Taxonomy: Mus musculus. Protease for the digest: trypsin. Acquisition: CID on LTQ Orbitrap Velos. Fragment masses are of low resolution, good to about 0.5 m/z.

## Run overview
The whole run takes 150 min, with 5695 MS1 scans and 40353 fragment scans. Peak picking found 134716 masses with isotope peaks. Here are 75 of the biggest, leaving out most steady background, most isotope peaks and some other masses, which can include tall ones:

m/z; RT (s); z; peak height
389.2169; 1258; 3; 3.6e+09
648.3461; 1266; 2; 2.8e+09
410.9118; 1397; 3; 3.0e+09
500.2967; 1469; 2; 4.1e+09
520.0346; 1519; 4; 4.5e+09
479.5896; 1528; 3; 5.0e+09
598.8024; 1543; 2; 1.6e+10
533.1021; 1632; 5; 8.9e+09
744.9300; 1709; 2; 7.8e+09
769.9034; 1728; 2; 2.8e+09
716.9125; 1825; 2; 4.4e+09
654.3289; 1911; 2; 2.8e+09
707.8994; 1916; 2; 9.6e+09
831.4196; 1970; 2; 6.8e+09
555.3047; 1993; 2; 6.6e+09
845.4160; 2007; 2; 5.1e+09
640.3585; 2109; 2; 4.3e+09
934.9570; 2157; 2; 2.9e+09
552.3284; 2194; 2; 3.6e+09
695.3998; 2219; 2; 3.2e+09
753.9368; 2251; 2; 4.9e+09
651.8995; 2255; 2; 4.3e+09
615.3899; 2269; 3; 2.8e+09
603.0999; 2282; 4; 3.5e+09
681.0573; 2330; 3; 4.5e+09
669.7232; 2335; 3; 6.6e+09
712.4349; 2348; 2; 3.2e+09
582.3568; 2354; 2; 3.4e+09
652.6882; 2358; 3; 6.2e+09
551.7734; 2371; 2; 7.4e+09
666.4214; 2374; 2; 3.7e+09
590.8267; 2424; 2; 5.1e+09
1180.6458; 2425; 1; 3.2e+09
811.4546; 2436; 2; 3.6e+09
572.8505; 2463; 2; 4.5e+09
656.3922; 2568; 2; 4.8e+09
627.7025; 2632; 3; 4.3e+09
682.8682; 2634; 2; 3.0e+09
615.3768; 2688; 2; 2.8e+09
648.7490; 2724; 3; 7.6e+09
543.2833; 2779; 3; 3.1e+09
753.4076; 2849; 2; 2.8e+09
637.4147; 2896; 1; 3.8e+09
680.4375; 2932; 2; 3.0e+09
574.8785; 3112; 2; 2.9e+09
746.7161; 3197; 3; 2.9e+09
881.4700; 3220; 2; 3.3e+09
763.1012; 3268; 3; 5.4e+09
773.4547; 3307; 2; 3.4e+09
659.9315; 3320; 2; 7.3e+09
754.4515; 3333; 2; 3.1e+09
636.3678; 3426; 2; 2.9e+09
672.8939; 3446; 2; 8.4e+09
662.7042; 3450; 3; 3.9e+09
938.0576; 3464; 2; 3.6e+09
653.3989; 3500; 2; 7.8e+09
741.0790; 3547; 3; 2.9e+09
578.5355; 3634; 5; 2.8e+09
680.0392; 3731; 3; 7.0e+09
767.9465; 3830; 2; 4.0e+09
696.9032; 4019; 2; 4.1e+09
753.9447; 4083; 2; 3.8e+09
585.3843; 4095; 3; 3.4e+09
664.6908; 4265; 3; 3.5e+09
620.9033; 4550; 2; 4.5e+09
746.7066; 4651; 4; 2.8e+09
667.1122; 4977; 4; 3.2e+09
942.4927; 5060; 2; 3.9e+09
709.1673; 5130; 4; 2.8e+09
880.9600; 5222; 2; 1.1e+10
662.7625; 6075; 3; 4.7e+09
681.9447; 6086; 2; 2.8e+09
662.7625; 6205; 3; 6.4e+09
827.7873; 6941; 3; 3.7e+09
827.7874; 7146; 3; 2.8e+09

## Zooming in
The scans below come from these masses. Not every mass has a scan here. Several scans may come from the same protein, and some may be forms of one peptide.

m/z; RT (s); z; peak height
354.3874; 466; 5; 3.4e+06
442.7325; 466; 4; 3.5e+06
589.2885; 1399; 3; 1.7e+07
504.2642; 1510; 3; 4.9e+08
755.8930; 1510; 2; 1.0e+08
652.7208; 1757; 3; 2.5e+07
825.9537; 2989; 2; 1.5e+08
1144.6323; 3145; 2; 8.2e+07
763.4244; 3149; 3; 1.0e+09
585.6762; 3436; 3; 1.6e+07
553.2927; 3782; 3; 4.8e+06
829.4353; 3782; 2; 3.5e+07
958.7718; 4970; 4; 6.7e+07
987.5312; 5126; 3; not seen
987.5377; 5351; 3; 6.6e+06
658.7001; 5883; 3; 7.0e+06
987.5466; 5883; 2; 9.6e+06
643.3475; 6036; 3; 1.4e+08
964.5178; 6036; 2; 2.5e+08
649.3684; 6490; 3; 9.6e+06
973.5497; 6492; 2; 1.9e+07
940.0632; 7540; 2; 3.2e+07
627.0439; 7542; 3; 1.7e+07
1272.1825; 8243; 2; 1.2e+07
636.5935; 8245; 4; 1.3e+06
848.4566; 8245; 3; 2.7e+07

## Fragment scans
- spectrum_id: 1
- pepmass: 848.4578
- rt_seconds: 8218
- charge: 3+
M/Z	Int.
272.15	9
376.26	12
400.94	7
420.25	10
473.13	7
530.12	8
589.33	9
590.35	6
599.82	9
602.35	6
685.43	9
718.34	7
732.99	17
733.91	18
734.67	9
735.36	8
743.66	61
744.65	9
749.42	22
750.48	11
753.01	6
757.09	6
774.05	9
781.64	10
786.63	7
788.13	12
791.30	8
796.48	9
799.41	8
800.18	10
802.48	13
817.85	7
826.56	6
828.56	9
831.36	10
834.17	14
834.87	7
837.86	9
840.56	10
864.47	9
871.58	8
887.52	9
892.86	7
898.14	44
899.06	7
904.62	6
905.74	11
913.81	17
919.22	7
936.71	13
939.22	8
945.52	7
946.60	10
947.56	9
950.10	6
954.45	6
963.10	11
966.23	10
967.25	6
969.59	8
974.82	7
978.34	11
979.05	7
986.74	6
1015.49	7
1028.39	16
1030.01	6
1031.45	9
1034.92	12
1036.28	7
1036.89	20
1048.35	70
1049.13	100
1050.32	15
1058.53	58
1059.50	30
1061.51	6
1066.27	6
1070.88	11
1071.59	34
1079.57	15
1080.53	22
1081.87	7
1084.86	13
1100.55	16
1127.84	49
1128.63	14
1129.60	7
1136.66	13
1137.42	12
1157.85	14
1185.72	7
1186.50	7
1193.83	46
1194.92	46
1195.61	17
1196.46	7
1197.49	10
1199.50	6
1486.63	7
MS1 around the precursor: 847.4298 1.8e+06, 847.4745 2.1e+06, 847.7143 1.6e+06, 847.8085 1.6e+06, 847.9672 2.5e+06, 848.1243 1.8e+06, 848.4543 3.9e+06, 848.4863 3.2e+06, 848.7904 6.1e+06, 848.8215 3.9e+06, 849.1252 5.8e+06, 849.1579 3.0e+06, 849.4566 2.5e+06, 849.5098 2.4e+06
Assignment: [TMT6plex]-FMPEPNLPPLVLYDDTSLPR, probability 90%
Source protein: Glutamyl-tRNA(Gln) amidotransferase subunit B, mitochondrial (Gatb, Q99JT1)
Fragment ions: y2 = 272.15, y8 = 966.23, y9 = 1079.57, y13^2+ = 743.66, y14^2+ = 800.18, y16^2+ = 905.74, b5 = 831.36, b6 = 945.52, b7 = 1058.53, b11^2+ = 732.99, b16^2+ = 1036.89, b17^2+ = 1080.53, b18^2+ = 1136.66, y9-H2O = 1061.51, b18-H2O^2+ = 1127.84, y8 M+1 = 967.25, b7 M+1 = 1059.50

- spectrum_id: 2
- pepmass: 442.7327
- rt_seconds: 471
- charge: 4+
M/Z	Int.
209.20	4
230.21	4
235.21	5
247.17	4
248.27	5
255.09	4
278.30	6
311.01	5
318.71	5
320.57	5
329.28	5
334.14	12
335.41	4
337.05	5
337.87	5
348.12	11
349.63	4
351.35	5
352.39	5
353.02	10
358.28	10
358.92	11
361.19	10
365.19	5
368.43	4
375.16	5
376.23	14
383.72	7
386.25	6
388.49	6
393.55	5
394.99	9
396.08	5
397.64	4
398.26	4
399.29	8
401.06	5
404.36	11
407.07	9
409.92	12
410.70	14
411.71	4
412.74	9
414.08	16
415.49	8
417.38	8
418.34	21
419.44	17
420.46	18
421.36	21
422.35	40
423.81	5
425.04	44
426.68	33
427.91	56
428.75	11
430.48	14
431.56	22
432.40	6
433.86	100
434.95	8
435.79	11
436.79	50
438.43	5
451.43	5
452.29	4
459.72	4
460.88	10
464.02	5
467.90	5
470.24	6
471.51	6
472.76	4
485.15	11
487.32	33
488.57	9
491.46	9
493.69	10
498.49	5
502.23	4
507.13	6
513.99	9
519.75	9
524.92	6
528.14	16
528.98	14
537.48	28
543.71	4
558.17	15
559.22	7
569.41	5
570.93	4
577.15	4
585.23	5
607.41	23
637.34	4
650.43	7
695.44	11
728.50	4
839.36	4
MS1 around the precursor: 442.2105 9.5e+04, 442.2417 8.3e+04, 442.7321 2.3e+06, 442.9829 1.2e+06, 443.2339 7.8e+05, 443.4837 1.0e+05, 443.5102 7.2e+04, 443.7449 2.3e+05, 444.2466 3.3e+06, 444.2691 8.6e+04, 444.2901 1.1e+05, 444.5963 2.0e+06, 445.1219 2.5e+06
Assignment: [TMT6plex]-QEAHPHGLNHGWR, probability 99%
Source protein: mRNA export factor GLE1 (Gle1, Q8R322)
Fragment ions: y2 = 361.19, y3 = 418.34, y7^2+ = 420.46, y9^2+ = 537.48, y11^3+ = 427.91, b1 = 358.28, b2 = 487.32, b3 = 558.17, b4 = 695.44, b7^2+ = 493.69, b9^2+ = 607.41, b3 M+1 = 559.22

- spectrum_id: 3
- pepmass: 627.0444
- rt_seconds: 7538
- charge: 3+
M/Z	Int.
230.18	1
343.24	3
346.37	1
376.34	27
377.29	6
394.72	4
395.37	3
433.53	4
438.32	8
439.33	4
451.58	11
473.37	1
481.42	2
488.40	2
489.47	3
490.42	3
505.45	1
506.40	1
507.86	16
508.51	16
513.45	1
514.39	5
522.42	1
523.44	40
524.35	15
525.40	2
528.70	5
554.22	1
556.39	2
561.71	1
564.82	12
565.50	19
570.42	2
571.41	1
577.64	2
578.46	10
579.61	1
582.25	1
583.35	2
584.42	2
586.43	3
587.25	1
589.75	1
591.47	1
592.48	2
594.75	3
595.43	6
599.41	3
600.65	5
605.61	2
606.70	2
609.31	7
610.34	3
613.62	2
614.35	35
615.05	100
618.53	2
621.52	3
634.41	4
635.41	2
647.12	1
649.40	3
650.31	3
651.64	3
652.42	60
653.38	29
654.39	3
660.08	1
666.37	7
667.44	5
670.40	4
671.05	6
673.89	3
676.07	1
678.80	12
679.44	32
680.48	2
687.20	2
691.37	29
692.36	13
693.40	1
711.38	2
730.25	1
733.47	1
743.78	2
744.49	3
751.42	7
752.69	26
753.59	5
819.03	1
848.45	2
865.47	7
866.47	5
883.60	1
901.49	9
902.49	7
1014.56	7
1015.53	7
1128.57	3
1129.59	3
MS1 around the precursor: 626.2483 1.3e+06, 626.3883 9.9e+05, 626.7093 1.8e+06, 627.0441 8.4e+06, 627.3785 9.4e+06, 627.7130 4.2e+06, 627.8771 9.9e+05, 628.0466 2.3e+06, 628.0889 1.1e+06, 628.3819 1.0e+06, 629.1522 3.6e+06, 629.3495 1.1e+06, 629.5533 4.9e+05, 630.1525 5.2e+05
Assignment: [TMT6plex]-SNFLPLLNVEFK[TMT6plex], probability 99%
Source protein: DENN domain-containing protein 4C (Dennd4c, A6H8H2)
Fragment ions: y2 = 523.44, y3 = 652.42, y4 = 751.42, y5 = 865.47, y8^2+ = 594.75, b3 = 578.46, b4 = 691.37, b6 = 901.49, b6^2+ = 451.58, b7 = 1014.56, b7^2+ = 507.86, b8 = 1128.57, b8^2+ = 564.82, b9^2+ = 614.35, b10^2+ = 678.80, b11^2+ = 752.69, y3-H2O = 634.41, y1 or y4^2+ = 376.34, y2 M+1 = 524.35, b3 M+1 = 579.61, y3-H2O M+1 = 635.41, y3 M+1 = 653.38, b4 M+1 = 692.36, y5 M+1 = 866.47, b6 M+1 = 902.49

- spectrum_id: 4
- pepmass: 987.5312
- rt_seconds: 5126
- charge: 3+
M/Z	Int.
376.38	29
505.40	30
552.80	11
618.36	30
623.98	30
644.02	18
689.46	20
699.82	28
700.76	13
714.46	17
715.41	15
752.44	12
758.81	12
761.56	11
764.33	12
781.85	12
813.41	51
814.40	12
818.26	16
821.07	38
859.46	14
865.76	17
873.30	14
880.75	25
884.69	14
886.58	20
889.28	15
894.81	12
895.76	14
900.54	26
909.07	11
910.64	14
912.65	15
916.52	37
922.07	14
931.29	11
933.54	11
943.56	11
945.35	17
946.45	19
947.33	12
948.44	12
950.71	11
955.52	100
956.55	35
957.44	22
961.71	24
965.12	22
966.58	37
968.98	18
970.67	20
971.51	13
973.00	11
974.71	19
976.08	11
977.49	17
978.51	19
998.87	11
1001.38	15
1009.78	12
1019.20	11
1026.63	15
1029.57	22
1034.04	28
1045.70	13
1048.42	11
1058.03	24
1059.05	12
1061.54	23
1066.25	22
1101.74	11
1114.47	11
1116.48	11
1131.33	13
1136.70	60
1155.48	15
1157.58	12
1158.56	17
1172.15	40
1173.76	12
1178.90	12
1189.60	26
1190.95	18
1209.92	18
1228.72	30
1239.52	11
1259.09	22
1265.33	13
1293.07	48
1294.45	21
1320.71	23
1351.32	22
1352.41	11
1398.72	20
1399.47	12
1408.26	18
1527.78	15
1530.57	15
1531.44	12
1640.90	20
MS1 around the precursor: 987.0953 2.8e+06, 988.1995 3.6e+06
Assignment: [TMT6plex]-TAAQIVSEQQLELMQDQEALEK[TMT6plex], probability 99%
Source protein: Glutamyl-tRNA(Gln) amidotransferase subunit B, mitochondrial (Gatb, Q99JT1)
Fragment ions: y1 = 376.38, y2 = 505.40, y3 = 618.36, y4 = 689.46, y6 = 946.45, y7 = 1061.54, y8 = 1189.60, y9 = 1320.71, y11^2+ = 781.85, y14^2+ = 966.58, b5 = 714.46, b6 = 813.41, b7 = 900.54, b8 = 1029.57, b9 = 1157.58, b11 = 1398.72, b11^2+ = 699.82, b12 = 1527.78, b12^2+ = 764.33, b13 = 1640.90, b13^2+ = 821.07, b14^2+ = 886.58, b15^2+ = 950.71, b18^2+ = 1136.70, b19^2+ = 1172.15, b20^2+ = 1228.72, b21^2+ = 1293.07, b6 M+1 = 814.40, y6 M+1 = 947.33

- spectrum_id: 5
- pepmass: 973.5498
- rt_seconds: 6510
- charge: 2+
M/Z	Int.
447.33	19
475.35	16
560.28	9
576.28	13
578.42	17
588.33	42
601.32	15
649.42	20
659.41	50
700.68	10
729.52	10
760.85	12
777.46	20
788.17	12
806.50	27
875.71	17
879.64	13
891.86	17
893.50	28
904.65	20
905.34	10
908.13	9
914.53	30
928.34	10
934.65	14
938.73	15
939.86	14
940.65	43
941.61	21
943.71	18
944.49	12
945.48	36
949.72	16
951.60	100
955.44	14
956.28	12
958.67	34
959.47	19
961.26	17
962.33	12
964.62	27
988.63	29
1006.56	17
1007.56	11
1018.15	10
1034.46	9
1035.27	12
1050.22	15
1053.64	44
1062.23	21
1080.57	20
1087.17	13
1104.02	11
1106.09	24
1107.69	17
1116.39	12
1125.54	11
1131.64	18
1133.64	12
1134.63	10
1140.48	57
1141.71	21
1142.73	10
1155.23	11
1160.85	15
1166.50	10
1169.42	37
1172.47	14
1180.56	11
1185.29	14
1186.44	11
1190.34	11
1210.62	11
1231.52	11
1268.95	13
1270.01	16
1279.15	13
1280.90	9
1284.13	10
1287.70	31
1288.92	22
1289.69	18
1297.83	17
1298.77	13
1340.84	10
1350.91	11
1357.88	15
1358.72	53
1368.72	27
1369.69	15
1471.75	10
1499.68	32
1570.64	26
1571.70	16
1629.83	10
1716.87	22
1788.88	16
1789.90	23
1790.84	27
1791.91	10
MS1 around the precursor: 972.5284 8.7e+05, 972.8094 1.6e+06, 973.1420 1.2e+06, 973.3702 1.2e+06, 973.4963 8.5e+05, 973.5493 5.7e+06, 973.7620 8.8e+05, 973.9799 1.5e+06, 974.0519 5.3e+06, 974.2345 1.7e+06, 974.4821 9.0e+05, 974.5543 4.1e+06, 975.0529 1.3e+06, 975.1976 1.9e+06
Assignment: [TMT6plex]-STGLAFSLYQAMAK[TMT6plex], probability 99%
Source protein: Serpin H1 (Serpinh1, P19324)
Fragment ions: y2 = 447.33, y3 = 578.42, y4 = 649.42, y5 = 777.46, y6 = 940.65, y7 = 1053.64, y8 = 1140.48, y9 = 1287.70, y10 = 1358.72, y11 = 1471.75, y13 = 1629.83, b3 = 475.35, b4 = 588.33, b5 = 659.41, b6 = 806.50, b7 = 893.50, b8 = 1006.56, b10 = 1297.83, b11 = 1368.72, b12 = 1499.68, b8-H2O = 988.63, a4 or y3-H2O = 560.28, precursor-H2O^2+ = 964.62, y6 M+1 = 941.61, b8 M+1 = 1007.56, b10 M+1 = 1298.77, b11 M+1 = 1369.69

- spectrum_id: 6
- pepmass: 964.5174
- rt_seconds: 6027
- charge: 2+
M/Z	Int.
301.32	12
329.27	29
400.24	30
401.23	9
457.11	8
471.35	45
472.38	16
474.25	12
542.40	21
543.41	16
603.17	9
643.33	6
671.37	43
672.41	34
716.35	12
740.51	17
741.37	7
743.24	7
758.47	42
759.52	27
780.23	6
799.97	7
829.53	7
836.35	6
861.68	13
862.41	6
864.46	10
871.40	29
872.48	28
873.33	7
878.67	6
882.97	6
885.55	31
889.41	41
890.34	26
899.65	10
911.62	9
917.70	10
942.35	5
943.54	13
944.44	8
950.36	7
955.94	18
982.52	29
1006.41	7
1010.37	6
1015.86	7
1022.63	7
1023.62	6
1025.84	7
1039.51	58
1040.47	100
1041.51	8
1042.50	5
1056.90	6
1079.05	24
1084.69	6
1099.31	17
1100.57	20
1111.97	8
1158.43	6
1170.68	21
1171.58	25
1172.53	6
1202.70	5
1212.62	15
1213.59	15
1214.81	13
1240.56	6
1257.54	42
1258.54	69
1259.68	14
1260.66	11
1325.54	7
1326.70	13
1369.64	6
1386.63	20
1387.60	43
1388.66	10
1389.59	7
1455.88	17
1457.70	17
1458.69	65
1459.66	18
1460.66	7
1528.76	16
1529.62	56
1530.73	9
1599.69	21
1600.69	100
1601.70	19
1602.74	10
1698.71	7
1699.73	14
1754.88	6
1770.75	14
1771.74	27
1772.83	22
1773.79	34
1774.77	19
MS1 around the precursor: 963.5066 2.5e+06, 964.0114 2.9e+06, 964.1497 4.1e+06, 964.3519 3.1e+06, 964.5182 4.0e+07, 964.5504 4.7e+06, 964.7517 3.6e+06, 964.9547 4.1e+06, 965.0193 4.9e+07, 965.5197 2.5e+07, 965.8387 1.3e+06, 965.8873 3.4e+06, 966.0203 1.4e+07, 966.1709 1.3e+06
Assignment: [TMT6plex]-VAAAESMPLLLEC[Nethylmaleimide]AR, probability 99%
Source protein: Importin-5 (Ipo5, Q8BKC5)
Fragment ions: y3 = 474.25, y4 = 603.17, y5 = 716.35, y6 = 829.53, y7 = 942.35, y8 = 1039.51, y9 = 1170.68, y10 = 1257.54, y11 = 1386.63, y12 = 1457.70, y13 = 1528.76, y14 = 1599.69, b1 = 329.27, b2 = 400.24, b3 = 471.35, b4 = 542.40, b5 = 671.37, b6 = 758.47, b7 = 889.41, b10 = 1212.62, y3-NH3 = 457.11, y8-NH3 = 1022.63, y10-NH3 = 1240.56, y11-NH3 = 1369.64, b6-H2O = 740.51, b7-H2O = 871.40, a1 = 301.32, a5 = 643.33, b2 M+1 = 401.23, b3 M+1 = 472.38, b7 M+1 = 890.34

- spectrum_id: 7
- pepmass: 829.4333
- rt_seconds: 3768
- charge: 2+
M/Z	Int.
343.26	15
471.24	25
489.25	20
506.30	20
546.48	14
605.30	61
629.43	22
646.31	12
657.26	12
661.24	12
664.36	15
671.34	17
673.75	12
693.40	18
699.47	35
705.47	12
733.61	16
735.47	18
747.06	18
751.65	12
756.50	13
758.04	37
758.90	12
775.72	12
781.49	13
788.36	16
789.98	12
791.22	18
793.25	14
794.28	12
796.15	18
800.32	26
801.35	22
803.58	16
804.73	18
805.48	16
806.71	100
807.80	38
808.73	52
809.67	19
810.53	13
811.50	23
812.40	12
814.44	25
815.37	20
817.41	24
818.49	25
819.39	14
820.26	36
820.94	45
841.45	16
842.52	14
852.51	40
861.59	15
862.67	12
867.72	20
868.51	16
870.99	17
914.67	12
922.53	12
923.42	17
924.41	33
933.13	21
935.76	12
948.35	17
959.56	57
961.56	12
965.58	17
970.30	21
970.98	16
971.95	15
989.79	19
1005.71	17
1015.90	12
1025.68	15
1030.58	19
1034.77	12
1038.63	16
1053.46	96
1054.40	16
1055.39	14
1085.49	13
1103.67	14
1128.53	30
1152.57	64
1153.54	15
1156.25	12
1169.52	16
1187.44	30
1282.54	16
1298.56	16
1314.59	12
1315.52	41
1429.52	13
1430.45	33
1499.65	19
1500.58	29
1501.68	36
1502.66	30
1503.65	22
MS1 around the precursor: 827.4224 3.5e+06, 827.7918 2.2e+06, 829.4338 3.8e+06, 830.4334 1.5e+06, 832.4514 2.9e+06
Assignment: [TMT6plex]-LQC[Nethylmaleimide]PAGEVPFSR, probability 99%
Source protein: DENN domain-containing protein 4C (Dennd4c, A6H8H2)
Fragment ions: y4 = 506.30, y5 = 605.30, y7 = 791.22, y9 = 959.56, y10 = 1187.44, y11 = 1315.52, b1 = 343.26, b2 = 471.24, b3 = 699.47, b6 = 924.41, b7 = 1053.46, b8 = 1152.57, y10-H2O = 1169.52, y11-NH3 = 1298.56, a3 = 671.34, precursor-H2O^2+ = 820.26, b7 M+1 = 1054.40, b8 M+1 = 1153.54

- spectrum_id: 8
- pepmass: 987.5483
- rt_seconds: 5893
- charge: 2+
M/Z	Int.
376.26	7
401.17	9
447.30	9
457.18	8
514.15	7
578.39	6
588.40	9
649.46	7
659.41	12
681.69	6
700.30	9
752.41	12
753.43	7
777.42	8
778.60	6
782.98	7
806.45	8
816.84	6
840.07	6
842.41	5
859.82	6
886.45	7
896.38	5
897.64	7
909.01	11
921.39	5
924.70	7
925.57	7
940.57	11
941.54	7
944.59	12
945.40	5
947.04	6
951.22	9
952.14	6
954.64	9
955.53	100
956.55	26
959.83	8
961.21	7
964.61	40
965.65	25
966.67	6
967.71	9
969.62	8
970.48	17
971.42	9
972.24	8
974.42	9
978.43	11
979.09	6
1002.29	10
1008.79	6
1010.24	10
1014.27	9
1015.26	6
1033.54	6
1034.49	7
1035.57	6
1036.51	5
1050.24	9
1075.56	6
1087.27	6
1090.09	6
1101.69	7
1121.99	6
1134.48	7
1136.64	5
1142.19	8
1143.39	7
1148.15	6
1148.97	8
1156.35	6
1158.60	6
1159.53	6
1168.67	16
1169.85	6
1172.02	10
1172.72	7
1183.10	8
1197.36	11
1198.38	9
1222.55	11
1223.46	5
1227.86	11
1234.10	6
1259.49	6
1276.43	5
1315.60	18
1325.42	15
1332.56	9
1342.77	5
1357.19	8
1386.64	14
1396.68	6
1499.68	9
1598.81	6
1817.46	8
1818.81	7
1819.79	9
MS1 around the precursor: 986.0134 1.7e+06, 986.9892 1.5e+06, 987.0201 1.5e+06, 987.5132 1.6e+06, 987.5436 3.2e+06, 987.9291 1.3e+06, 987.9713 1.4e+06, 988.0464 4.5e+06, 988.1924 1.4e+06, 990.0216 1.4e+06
Compared with scan 5, this peptide measures about 28.00 Da heavier. The peaks in common include scan 5's b4, b5, b6, y3, y4, y5 and y6. Shifted by that mass: that scan's b7 to 921.39, b8 to 1034.49, b10 to 1325.42, b11 to 1396.68, y8 to 1168.67.
Assignment: [TMT6plex]-STGLAFS[Formyl]LYQAMAK[TMT6plex], probability 90%
Source protein: Serpin H1 (Serpinh1, P19324)
Fragment ions: y1 = 376.26, y3 = 578.39, y4 = 649.46, y5 = 777.42, y6 = 940.57, y8 = 1168.67, y9 = 1315.60, y10 = 1386.64, y11 = 1499.68, b4 = 588.40, b5 = 659.41, b6 = 806.45, b7 = 921.39, b8 = 1034.49, b9 = 1197.36, b10 = 1325.42, b11 = 1396.68, b13 = 1598.81, b3-H2O = 457.18, y2 or a3 = 447.30, precursor-H2O^2+ = 978.43, y6 M+1 = 941.54, y8 M+1 = 1169.85, b9 M+1 = 1198.38

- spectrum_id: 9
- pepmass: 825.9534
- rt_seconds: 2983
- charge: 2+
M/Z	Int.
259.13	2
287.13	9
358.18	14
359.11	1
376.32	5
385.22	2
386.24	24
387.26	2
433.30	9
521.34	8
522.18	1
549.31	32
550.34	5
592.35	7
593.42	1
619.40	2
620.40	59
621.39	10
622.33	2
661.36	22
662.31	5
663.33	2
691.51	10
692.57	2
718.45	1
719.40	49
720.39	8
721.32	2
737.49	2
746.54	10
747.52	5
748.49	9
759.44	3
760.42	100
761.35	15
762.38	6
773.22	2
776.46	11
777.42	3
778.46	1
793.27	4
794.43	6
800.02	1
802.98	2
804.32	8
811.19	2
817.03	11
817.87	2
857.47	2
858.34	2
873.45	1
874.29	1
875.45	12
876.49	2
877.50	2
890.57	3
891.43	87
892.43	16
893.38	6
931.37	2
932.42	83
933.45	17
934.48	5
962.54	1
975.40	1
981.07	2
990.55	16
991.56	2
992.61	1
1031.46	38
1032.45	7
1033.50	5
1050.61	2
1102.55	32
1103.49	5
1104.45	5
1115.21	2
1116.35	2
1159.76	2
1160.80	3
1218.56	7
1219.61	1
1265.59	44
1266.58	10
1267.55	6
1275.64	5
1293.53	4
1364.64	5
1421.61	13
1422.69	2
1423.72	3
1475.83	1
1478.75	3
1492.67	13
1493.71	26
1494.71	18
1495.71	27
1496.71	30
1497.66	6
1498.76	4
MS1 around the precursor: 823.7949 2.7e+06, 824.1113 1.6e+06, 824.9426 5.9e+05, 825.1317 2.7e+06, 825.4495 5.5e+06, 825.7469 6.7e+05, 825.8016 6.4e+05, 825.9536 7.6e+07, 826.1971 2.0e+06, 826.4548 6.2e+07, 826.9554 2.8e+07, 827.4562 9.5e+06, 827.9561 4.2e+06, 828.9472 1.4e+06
Assignment: [TMT6plex]-GVYAVGDVC[Nethylmaleimide]GK[TMT6plex], probability 99%
Source protein: Glutathione reductase, mitochondrial (Gsr, P47791)
Fragment ions: y1 = 376.32, y2 = 433.30, y3 = 661.36, y4 = 760.42, y5 = 875.45, y6 = 932.42, y7 = 1031.46, y8 = 1102.55, y9 = 1265.59, y10 = 1364.64, b1 = 287.13, b2 = 386.24, b3 = 549.31, b4 = 620.40, b5 = 719.40, b6 = 776.46, b7 = 891.43, b8 = 990.55, b9 = 1218.56, b10 = 1275.64, y5-H2O = 857.47, y5-NH3 = 858.34, b6-NH3 = 759.44, a3 = 521.34, a4 = 592.35, a5 = 691.51, a6 = 748.49, a2 or y1-H2O = 358.18, precursor-H2O^2+ = 817.03, b2 M+1 = 387.26, b3 M+1 = 550.34, b4 M+1 = 621.39, y3 M+1 = 662.31, b5 M+1 = 720.39, y4 M+1 = 761.35, b6 M+1 = 777.42, y5 M+1 = 876.49, b7 M+1 = 892.43, y6 M+1 = 933.45, b8 M+1 = 991.56, y7 M+1 = 1032.45, y8 M+1 = 1103.49, b9 M+1 = 1219.61, y9 M+1 = 1266.58

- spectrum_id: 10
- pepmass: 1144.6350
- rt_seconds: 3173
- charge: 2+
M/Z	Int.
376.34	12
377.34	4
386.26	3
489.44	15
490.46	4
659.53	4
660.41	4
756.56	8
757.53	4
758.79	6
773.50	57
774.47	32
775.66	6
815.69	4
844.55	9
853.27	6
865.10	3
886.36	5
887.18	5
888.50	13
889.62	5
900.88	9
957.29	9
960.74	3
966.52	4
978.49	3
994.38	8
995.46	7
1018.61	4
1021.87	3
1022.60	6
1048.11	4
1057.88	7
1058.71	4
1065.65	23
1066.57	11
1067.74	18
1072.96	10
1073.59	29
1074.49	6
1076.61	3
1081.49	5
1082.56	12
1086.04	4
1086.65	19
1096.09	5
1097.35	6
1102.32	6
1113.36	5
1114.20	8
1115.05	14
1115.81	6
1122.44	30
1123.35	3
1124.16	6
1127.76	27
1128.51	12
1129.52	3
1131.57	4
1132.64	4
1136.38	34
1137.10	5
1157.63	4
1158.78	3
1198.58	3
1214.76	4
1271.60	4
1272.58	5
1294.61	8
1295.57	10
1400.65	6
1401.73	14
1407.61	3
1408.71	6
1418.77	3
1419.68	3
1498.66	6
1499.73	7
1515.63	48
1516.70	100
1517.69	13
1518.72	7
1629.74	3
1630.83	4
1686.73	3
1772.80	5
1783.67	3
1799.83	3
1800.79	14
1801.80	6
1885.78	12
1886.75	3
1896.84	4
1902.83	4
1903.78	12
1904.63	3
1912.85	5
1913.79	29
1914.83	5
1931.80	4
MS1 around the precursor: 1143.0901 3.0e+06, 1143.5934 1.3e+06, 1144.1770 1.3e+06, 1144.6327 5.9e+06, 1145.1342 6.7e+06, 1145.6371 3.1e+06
Assignment: [TMT6plex]-RGPC[Nethylmaleimide]IIYNEDNGIIK[TMT6plex], probability 99%
Source protein: Large ribosomal subunit protein uL4 (Rpl4, Q9D8E6)
Fragment ions: y1 = 376.34, y2 = 489.44, y4 = 659.53, y5 = 773.50, y6 = 888.50, y8 = 1131.57, y9 = 1294.61, y10 = 1407.61, y14 = 1902.83, b1 = 386.26, b7 = 1157.63, b8 = 1271.60, b9 = 1400.65, b10 = 1515.63, b11 = 1629.74, b12 = 1686.73, b13 = 1799.83, b14 = 1912.85, b14^2+ = 957.29, y5-NH3 = 756.56, b10-NH3 = 1498.66, a6 = 966.52, y1 M+1 = 377.34, y2 M+1 = 490.46, y5-NH3 M+1 = 757.53, y5 M+1 = 774.47, y6 M+1 = 889.62, b7 M+1 = 1158.78

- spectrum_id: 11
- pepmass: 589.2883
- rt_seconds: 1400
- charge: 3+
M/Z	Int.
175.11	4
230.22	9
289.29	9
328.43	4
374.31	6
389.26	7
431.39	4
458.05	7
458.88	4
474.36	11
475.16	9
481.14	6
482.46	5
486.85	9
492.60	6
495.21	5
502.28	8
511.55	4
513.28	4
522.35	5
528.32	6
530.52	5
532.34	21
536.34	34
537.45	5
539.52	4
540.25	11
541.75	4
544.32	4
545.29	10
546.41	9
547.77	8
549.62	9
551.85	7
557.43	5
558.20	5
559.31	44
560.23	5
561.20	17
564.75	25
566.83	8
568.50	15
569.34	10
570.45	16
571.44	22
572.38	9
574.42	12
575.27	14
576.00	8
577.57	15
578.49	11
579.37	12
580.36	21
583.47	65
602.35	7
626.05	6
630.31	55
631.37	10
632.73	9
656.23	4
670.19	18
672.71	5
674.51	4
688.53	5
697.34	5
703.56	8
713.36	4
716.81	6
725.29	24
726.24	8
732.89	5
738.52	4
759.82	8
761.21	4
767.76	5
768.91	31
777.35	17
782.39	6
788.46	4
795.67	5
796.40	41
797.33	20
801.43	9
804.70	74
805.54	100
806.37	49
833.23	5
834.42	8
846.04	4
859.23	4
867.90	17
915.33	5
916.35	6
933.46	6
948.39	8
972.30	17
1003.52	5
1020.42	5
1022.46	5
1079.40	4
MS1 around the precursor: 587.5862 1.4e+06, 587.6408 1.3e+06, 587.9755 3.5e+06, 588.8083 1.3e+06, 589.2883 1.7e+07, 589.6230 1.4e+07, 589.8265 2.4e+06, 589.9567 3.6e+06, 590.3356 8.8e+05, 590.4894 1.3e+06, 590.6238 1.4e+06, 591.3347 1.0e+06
Assignment: [TMT6plex]-SGQGAFGNMC[Nethylmaleimide]R[Methyl]GGR, probability 90%
Source protein: Large ribosomal subunit protein uL4 (Rpl4, Q9D8E6)
Fragment ions: y1 = 175.11, y3 = 289.29, y4^2+ = 230.22, y8^2+ = 495.21, y11^2+ = 632.73, y13^2+ = 725.29, b2 = 374.31, b3 = 502.28, b4 = 559.31, b5 = 630.31, b6 = 777.35, b7 = 834.42, b8 = 948.39, b9 = 1079.40, b9^2+ = 540.25, b13^2+ = 796.40, y5-NH3 = 670.19, y6-NH3 = 801.43, a3 = 474.36, precursor-H2O^3+ = 583.47, b4 M+1 = 560.23, b5 M+1 = 631.37

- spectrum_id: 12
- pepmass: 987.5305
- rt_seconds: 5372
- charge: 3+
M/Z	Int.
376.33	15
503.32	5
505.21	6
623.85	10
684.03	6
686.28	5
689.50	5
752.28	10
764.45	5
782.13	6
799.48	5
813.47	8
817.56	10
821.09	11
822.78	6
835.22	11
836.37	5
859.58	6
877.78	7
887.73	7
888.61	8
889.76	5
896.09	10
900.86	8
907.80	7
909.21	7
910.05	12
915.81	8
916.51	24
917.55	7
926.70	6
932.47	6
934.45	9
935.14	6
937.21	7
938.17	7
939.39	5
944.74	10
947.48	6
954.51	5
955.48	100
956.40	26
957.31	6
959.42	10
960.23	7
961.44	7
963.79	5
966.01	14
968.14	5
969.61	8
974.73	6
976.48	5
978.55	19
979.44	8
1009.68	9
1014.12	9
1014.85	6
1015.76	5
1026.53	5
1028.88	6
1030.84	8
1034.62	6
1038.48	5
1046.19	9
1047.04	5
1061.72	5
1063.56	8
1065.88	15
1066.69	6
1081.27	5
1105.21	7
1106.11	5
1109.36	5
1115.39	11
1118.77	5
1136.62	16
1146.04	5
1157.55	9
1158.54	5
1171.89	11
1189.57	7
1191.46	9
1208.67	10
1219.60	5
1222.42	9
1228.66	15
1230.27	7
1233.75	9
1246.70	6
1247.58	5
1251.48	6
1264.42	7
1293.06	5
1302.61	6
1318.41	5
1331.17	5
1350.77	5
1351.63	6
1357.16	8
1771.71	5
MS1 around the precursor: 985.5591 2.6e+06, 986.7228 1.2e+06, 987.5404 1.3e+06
The same precursor as scan 4, but 4 min later. Shared peaks include that scan's b18^2+, b20^2+, y1, y2, y4, y7, y8 and y11^2+.
Assignment: [TMT6plex]-TAAQIVSEQQLELMQDQEALEK[TMT6plex], probability 90%
Source protein: Glutamyl-tRNA(Gln) amidotransferase subunit B, mitochondrial (Gatb, Q99JT1)
Fragment ions: y1 = 376.33, y2 = 505.21, y4 = 689.50, y7 = 1061.72, y8 = 1189.57, y11^2+ = 782.13, y15^2+ = 1030.84, b6 = 813.47, b9 = 1157.55, b12^2+ = 764.45, b13^2+ = 821.09, b18^2+ = 1136.62, b20^2+ = 1228.66, y9-H2O = 1302.61, y16-H2O^2+ or y16-NH3^2+ = 1065.88, y18-H2O^2+ or b19^2+ = 1171.89, b9 M+1 = 1158.54

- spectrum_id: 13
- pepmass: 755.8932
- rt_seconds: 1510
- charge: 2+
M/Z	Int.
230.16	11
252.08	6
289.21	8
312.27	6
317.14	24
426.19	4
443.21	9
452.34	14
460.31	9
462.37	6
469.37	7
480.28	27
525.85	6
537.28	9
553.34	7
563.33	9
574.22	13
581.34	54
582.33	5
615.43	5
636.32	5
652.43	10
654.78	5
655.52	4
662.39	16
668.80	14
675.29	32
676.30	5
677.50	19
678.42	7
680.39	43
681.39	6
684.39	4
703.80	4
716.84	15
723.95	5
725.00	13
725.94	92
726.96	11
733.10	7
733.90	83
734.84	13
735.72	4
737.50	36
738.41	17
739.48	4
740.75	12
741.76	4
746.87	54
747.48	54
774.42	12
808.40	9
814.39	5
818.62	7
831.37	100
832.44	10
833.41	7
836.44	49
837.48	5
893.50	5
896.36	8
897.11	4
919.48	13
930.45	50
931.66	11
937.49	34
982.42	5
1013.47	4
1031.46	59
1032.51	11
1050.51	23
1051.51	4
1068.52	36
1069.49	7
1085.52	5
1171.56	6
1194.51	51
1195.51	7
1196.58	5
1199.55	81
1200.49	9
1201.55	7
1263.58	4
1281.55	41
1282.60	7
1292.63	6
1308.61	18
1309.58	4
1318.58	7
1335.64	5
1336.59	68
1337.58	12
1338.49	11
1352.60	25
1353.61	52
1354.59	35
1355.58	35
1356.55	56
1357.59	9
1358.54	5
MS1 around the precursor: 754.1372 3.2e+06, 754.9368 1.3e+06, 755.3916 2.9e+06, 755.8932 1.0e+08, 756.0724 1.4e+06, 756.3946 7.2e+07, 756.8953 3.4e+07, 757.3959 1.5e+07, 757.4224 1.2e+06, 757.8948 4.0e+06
Assignment: [TMT6plex]-SYTVGVTMMHR, probability 99%
Source protein: Serpin H1 (Serpinh1, P19324)
Fragment ions: y2 = 312.27, y3 = 443.21, y4 = 574.22, y5 = 675.29, y6 = 774.42, y7 = 831.37, y8 = 930.45, y9 = 1031.46, y10 = 1194.51, b1 = 317.14, b2 = 480.28, b3 = 581.34, b4 = 680.39, b5 = 737.50, b6 = 836.44, b7 = 937.49, b8 = 1068.52, b9 = 1199.55, b10 = 1336.59, b10^2+ = 668.80, y3-NH3 = 426.19, y7-NH3 = 814.39, y9-H2O = 1013.47, b2-H2O = 462.37, b3-H2O = 563.33, b4-H2O = 662.39, b7-H2O = 919.48, b8-H2O = 1050.51, b10-H2O = 1318.58, a1 = 289.21, a2 = 452.34, a3 = 553.34, a4 = 652.43, a6 = 808.40, a9 = 1171.56, a10 = 1308.61, precursor-H2O^2+ = 746.87, b3 M+1 = 582.33, y5 M+1 = 676.30, b4 M+1 = 681.39, b5 M+1 = 738.41, y7 M+1 = 832.44, b6 M+1 = 837.48, y9 M+1 = 1032.51, b8-H2O M+1 = 1051.51, b8 M+1 = 1069.49, y10 M+1 = 1195.51, b9 M+1 = 1200.49, b10 M+1 = 1337.58

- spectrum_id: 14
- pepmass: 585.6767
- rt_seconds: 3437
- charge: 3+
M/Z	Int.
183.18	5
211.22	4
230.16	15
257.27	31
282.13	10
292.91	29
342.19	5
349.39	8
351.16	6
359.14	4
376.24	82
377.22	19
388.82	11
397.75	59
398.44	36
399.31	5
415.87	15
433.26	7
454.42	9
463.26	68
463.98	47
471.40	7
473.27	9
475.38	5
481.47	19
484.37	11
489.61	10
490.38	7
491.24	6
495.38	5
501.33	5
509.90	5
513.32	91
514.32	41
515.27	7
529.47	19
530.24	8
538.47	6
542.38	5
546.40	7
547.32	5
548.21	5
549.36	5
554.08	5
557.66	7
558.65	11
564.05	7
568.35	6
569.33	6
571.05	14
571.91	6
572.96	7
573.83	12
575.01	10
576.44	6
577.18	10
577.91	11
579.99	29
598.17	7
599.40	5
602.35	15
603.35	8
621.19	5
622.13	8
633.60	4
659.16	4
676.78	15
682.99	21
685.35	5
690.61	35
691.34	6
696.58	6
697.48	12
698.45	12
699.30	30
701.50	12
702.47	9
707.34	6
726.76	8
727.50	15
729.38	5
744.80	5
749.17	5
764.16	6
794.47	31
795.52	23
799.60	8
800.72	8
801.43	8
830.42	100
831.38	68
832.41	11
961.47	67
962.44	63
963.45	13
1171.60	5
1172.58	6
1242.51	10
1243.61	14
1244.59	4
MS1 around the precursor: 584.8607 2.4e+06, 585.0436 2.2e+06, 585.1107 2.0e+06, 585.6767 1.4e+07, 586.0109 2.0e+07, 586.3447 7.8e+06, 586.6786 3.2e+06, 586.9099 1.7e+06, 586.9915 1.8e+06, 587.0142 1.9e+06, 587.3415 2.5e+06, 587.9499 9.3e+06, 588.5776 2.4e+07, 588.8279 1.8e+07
Assignment: [TMT6plex]-LQMVEMPLAHK[TMT6plex], probability 99%
Source protein: Serpin H1 (Serpinh1, P19324)
Fragment ions: y1 = 376.24, y2 = 513.32, y2^2+ = 257.27, y4 = 697.48, y5 = 794.47, y5^2+ = 397.75, y6^2+ = 463.26, b2 = 471.40, b3 = 602.35, b4 = 701.50, b5 = 830.42, b5^2+ = 415.87, b6 = 961.47, b6^2+ = 481.47, b8 = 1171.60, b9 = 1242.51, b10^2+ = 690.61, y8^2+ or b8-H2O^2+ = 577.18, precursor-H2O^3+ = 579.99, y1 M+1 = 377.22, y2 M+1 = 514.32, b5 M+1 = 831.38

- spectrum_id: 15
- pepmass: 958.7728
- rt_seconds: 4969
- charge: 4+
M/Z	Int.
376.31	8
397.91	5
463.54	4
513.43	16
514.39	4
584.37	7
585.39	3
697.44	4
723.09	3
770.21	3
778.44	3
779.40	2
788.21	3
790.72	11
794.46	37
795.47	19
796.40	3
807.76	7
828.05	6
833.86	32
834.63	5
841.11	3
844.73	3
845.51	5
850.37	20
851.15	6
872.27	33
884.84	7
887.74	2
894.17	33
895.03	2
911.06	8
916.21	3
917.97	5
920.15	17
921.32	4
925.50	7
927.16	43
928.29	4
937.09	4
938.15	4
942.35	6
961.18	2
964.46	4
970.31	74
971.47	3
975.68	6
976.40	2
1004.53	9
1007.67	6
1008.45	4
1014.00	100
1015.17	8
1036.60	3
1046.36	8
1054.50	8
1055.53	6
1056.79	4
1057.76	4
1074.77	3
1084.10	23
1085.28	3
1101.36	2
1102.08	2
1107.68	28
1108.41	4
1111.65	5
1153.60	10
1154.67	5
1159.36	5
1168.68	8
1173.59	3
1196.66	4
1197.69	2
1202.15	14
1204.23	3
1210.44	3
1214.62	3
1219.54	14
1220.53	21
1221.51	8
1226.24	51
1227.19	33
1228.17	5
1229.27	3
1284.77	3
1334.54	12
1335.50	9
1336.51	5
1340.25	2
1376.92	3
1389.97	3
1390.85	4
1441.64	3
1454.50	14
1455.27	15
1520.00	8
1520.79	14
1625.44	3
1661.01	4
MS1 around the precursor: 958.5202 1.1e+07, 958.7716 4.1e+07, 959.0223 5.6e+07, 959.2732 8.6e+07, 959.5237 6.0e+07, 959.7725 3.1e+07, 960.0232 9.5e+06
Against scan 14, the neutral mass is about 2077.05 Da heavier. Recurring here: scan 14's y1, y2, y4 and y5. Shifted by that mass, divided by the ion's charge: scan 14's b5^2+ to 1454.50 (b18^2+ here), b6^2+ to 1520.00 (b19^2+ here).
Assignment: [TMT6plex]-TGLYNYYDDEK[TMT6plex]EK[TMT6plex]LQMVEMPLAHK[TMT6plex], probability 99%
Source protein: Serpin H1 (Serpinh1, P19324)
Fragment ions: y1 = 376.31, y2 = 513.43, y3 = 584.37, y4 = 697.44, y5 = 794.46, y6 = 925.50, y7 = 1054.50, y8 = 1153.60, y9 = 1284.77, y14^3+ = 790.72, y15^3+ = 833.86, y16^3+ = 872.27, b5 = 778.44, b8 = 1219.54, b9 = 1334.54, b15^3+ = 850.37, b16^2+ = 1340.25, b16^3+ = 894.17, b17^3+ = 927.16, b18^2+ = 1454.50, b19^2+ = 1520.00, y7-H2O = 1036.60, y2 M+1 = 514.39, y3 M+1 = 585.39, y5 M+1 = 795.47, y7 M+1 = 1055.53, y8 M+1 = 1154.67, b9 M+1 = 1335.50

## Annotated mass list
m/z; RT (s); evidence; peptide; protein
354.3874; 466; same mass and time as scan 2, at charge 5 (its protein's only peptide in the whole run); [TMT6plex]-QEAHPHGLNHGWR; Gle1 (rests on one peptide)
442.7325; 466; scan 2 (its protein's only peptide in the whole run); [TMT6plex]-QEAHPHGLNHGWR; Gle1 (rests on one peptide)
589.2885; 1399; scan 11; [TMT6plex]-SGQGAFGNMC[Nethylmaleimide]R[Methyl]GGR; Rpl4
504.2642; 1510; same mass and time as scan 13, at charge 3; [TMT6plex]-SYTVGVTMMHR; Serpinh1
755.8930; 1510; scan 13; [TMT6plex]-SYTVGVTMMHR; Serpinh1
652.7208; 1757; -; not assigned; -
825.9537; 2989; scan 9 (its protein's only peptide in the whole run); [TMT6plex]-GVYAVGDVC[Nethylmaleimide]GK[TMT6plex]; Gsr (rests on one peptide)
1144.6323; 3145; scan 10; [TMT6plex]-RGPC[Nethylmaleimide]IIYNEDNGIIK[TMT6plex]; Rpl4
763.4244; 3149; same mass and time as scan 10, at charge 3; [TMT6plex]-RGPC[Nethylmaleimide]IIYNEDNGIIK[TMT6plex]; Rpl4
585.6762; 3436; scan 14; [TMT6plex]-LQMVEMPLAHK[TMT6plex]; Serpinh1
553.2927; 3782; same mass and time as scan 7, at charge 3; [TMT6plex]-LQC[Nethylmaleimide]PAGEVPFSR; Dennd4c
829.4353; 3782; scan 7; [TMT6plex]-LQC[Nethylmaleimide]PAGEVPFSR; Dennd4c
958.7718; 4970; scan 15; [TMT6plex]-TGLYNYYDDEK[TMT6plex]EK[TMT6plex]LQMVEMPLAHK[TMT6plex]; Serpinh1
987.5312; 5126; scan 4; [TMT6plex]-TAAQIVSEQQLELMQDQEALEK[TMT6plex]; Gatb
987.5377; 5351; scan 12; [TMT6plex]-TAAQIVSEQQLELMQDQEALEK[TMT6plex]; Gatb
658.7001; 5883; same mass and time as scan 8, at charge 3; [TMT6plex]-STGLAFS[Formyl]LYQAMAK[TMT6plex]; Serpinh1
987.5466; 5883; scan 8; [TMT6plex]-STGLAFS[Formyl]LYQAMAK[TMT6plex]; Serpinh1
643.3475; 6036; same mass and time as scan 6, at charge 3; [TMT6plex]-VAAAESMPLLLEC[Nethylmaleimide]AR; Ipo5
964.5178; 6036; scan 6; [TMT6plex]-VAAAESMPLLLEC[Nethylmaleimide]AR; Ipo5
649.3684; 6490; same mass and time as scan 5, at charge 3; [TMT6plex]-STGLAFSLYQAMAK[TMT6plex]; Serpinh1
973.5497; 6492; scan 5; [TMT6plex]-STGLAFSLYQAMAK[TMT6plex]; Serpinh1
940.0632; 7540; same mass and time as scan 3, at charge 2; [TMT6plex]-SNFLPLLNVEFK[TMT6plex]; Dennd4c
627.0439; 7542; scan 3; [TMT6plex]-SNFLPLLNVEFK[TMT6plex]; Dennd4c
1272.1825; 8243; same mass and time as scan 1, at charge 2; [TMT6plex]-FMPEPNLPPLVLYDDTSLPR; Gatb
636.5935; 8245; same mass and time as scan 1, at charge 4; [TMT6plex]-FMPEPNLPPLVLYDDTSLPR; Gatb
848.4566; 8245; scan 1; [TMT6plex]-FMPEPNLPPLVLYDDTSLPR; Gatb

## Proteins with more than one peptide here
- Scans 1, 4 and 12: 2 peptides of Glutamyl-tRNA(Gln) amidotransferase subunit B, mitochondrial (Gatb, Q99JT1). These scans cover residues 337-356 and 482-503 of its 557 residues.
- Scans 3 and 7: 2 peptides of DENN domain-containing protein 4C (Dennd4c, A6H8H2). These scans cover residues 1442-1453 and 1524-1535 of its 1906 residues.
- Scans 5, 8, 13, 14 and 15: 4 peptides of Serpin H1 (Serpinh1, P19324). These scans cover residues 46-59 and 228-262 of its 417 residues.
- Scans 10 and 11: 2 peptides of Large ribosomal subunit protein uL4 (Rpl4, Q9D8E6). These scans cover residues 87-100 and 205-219 of its 419 residues.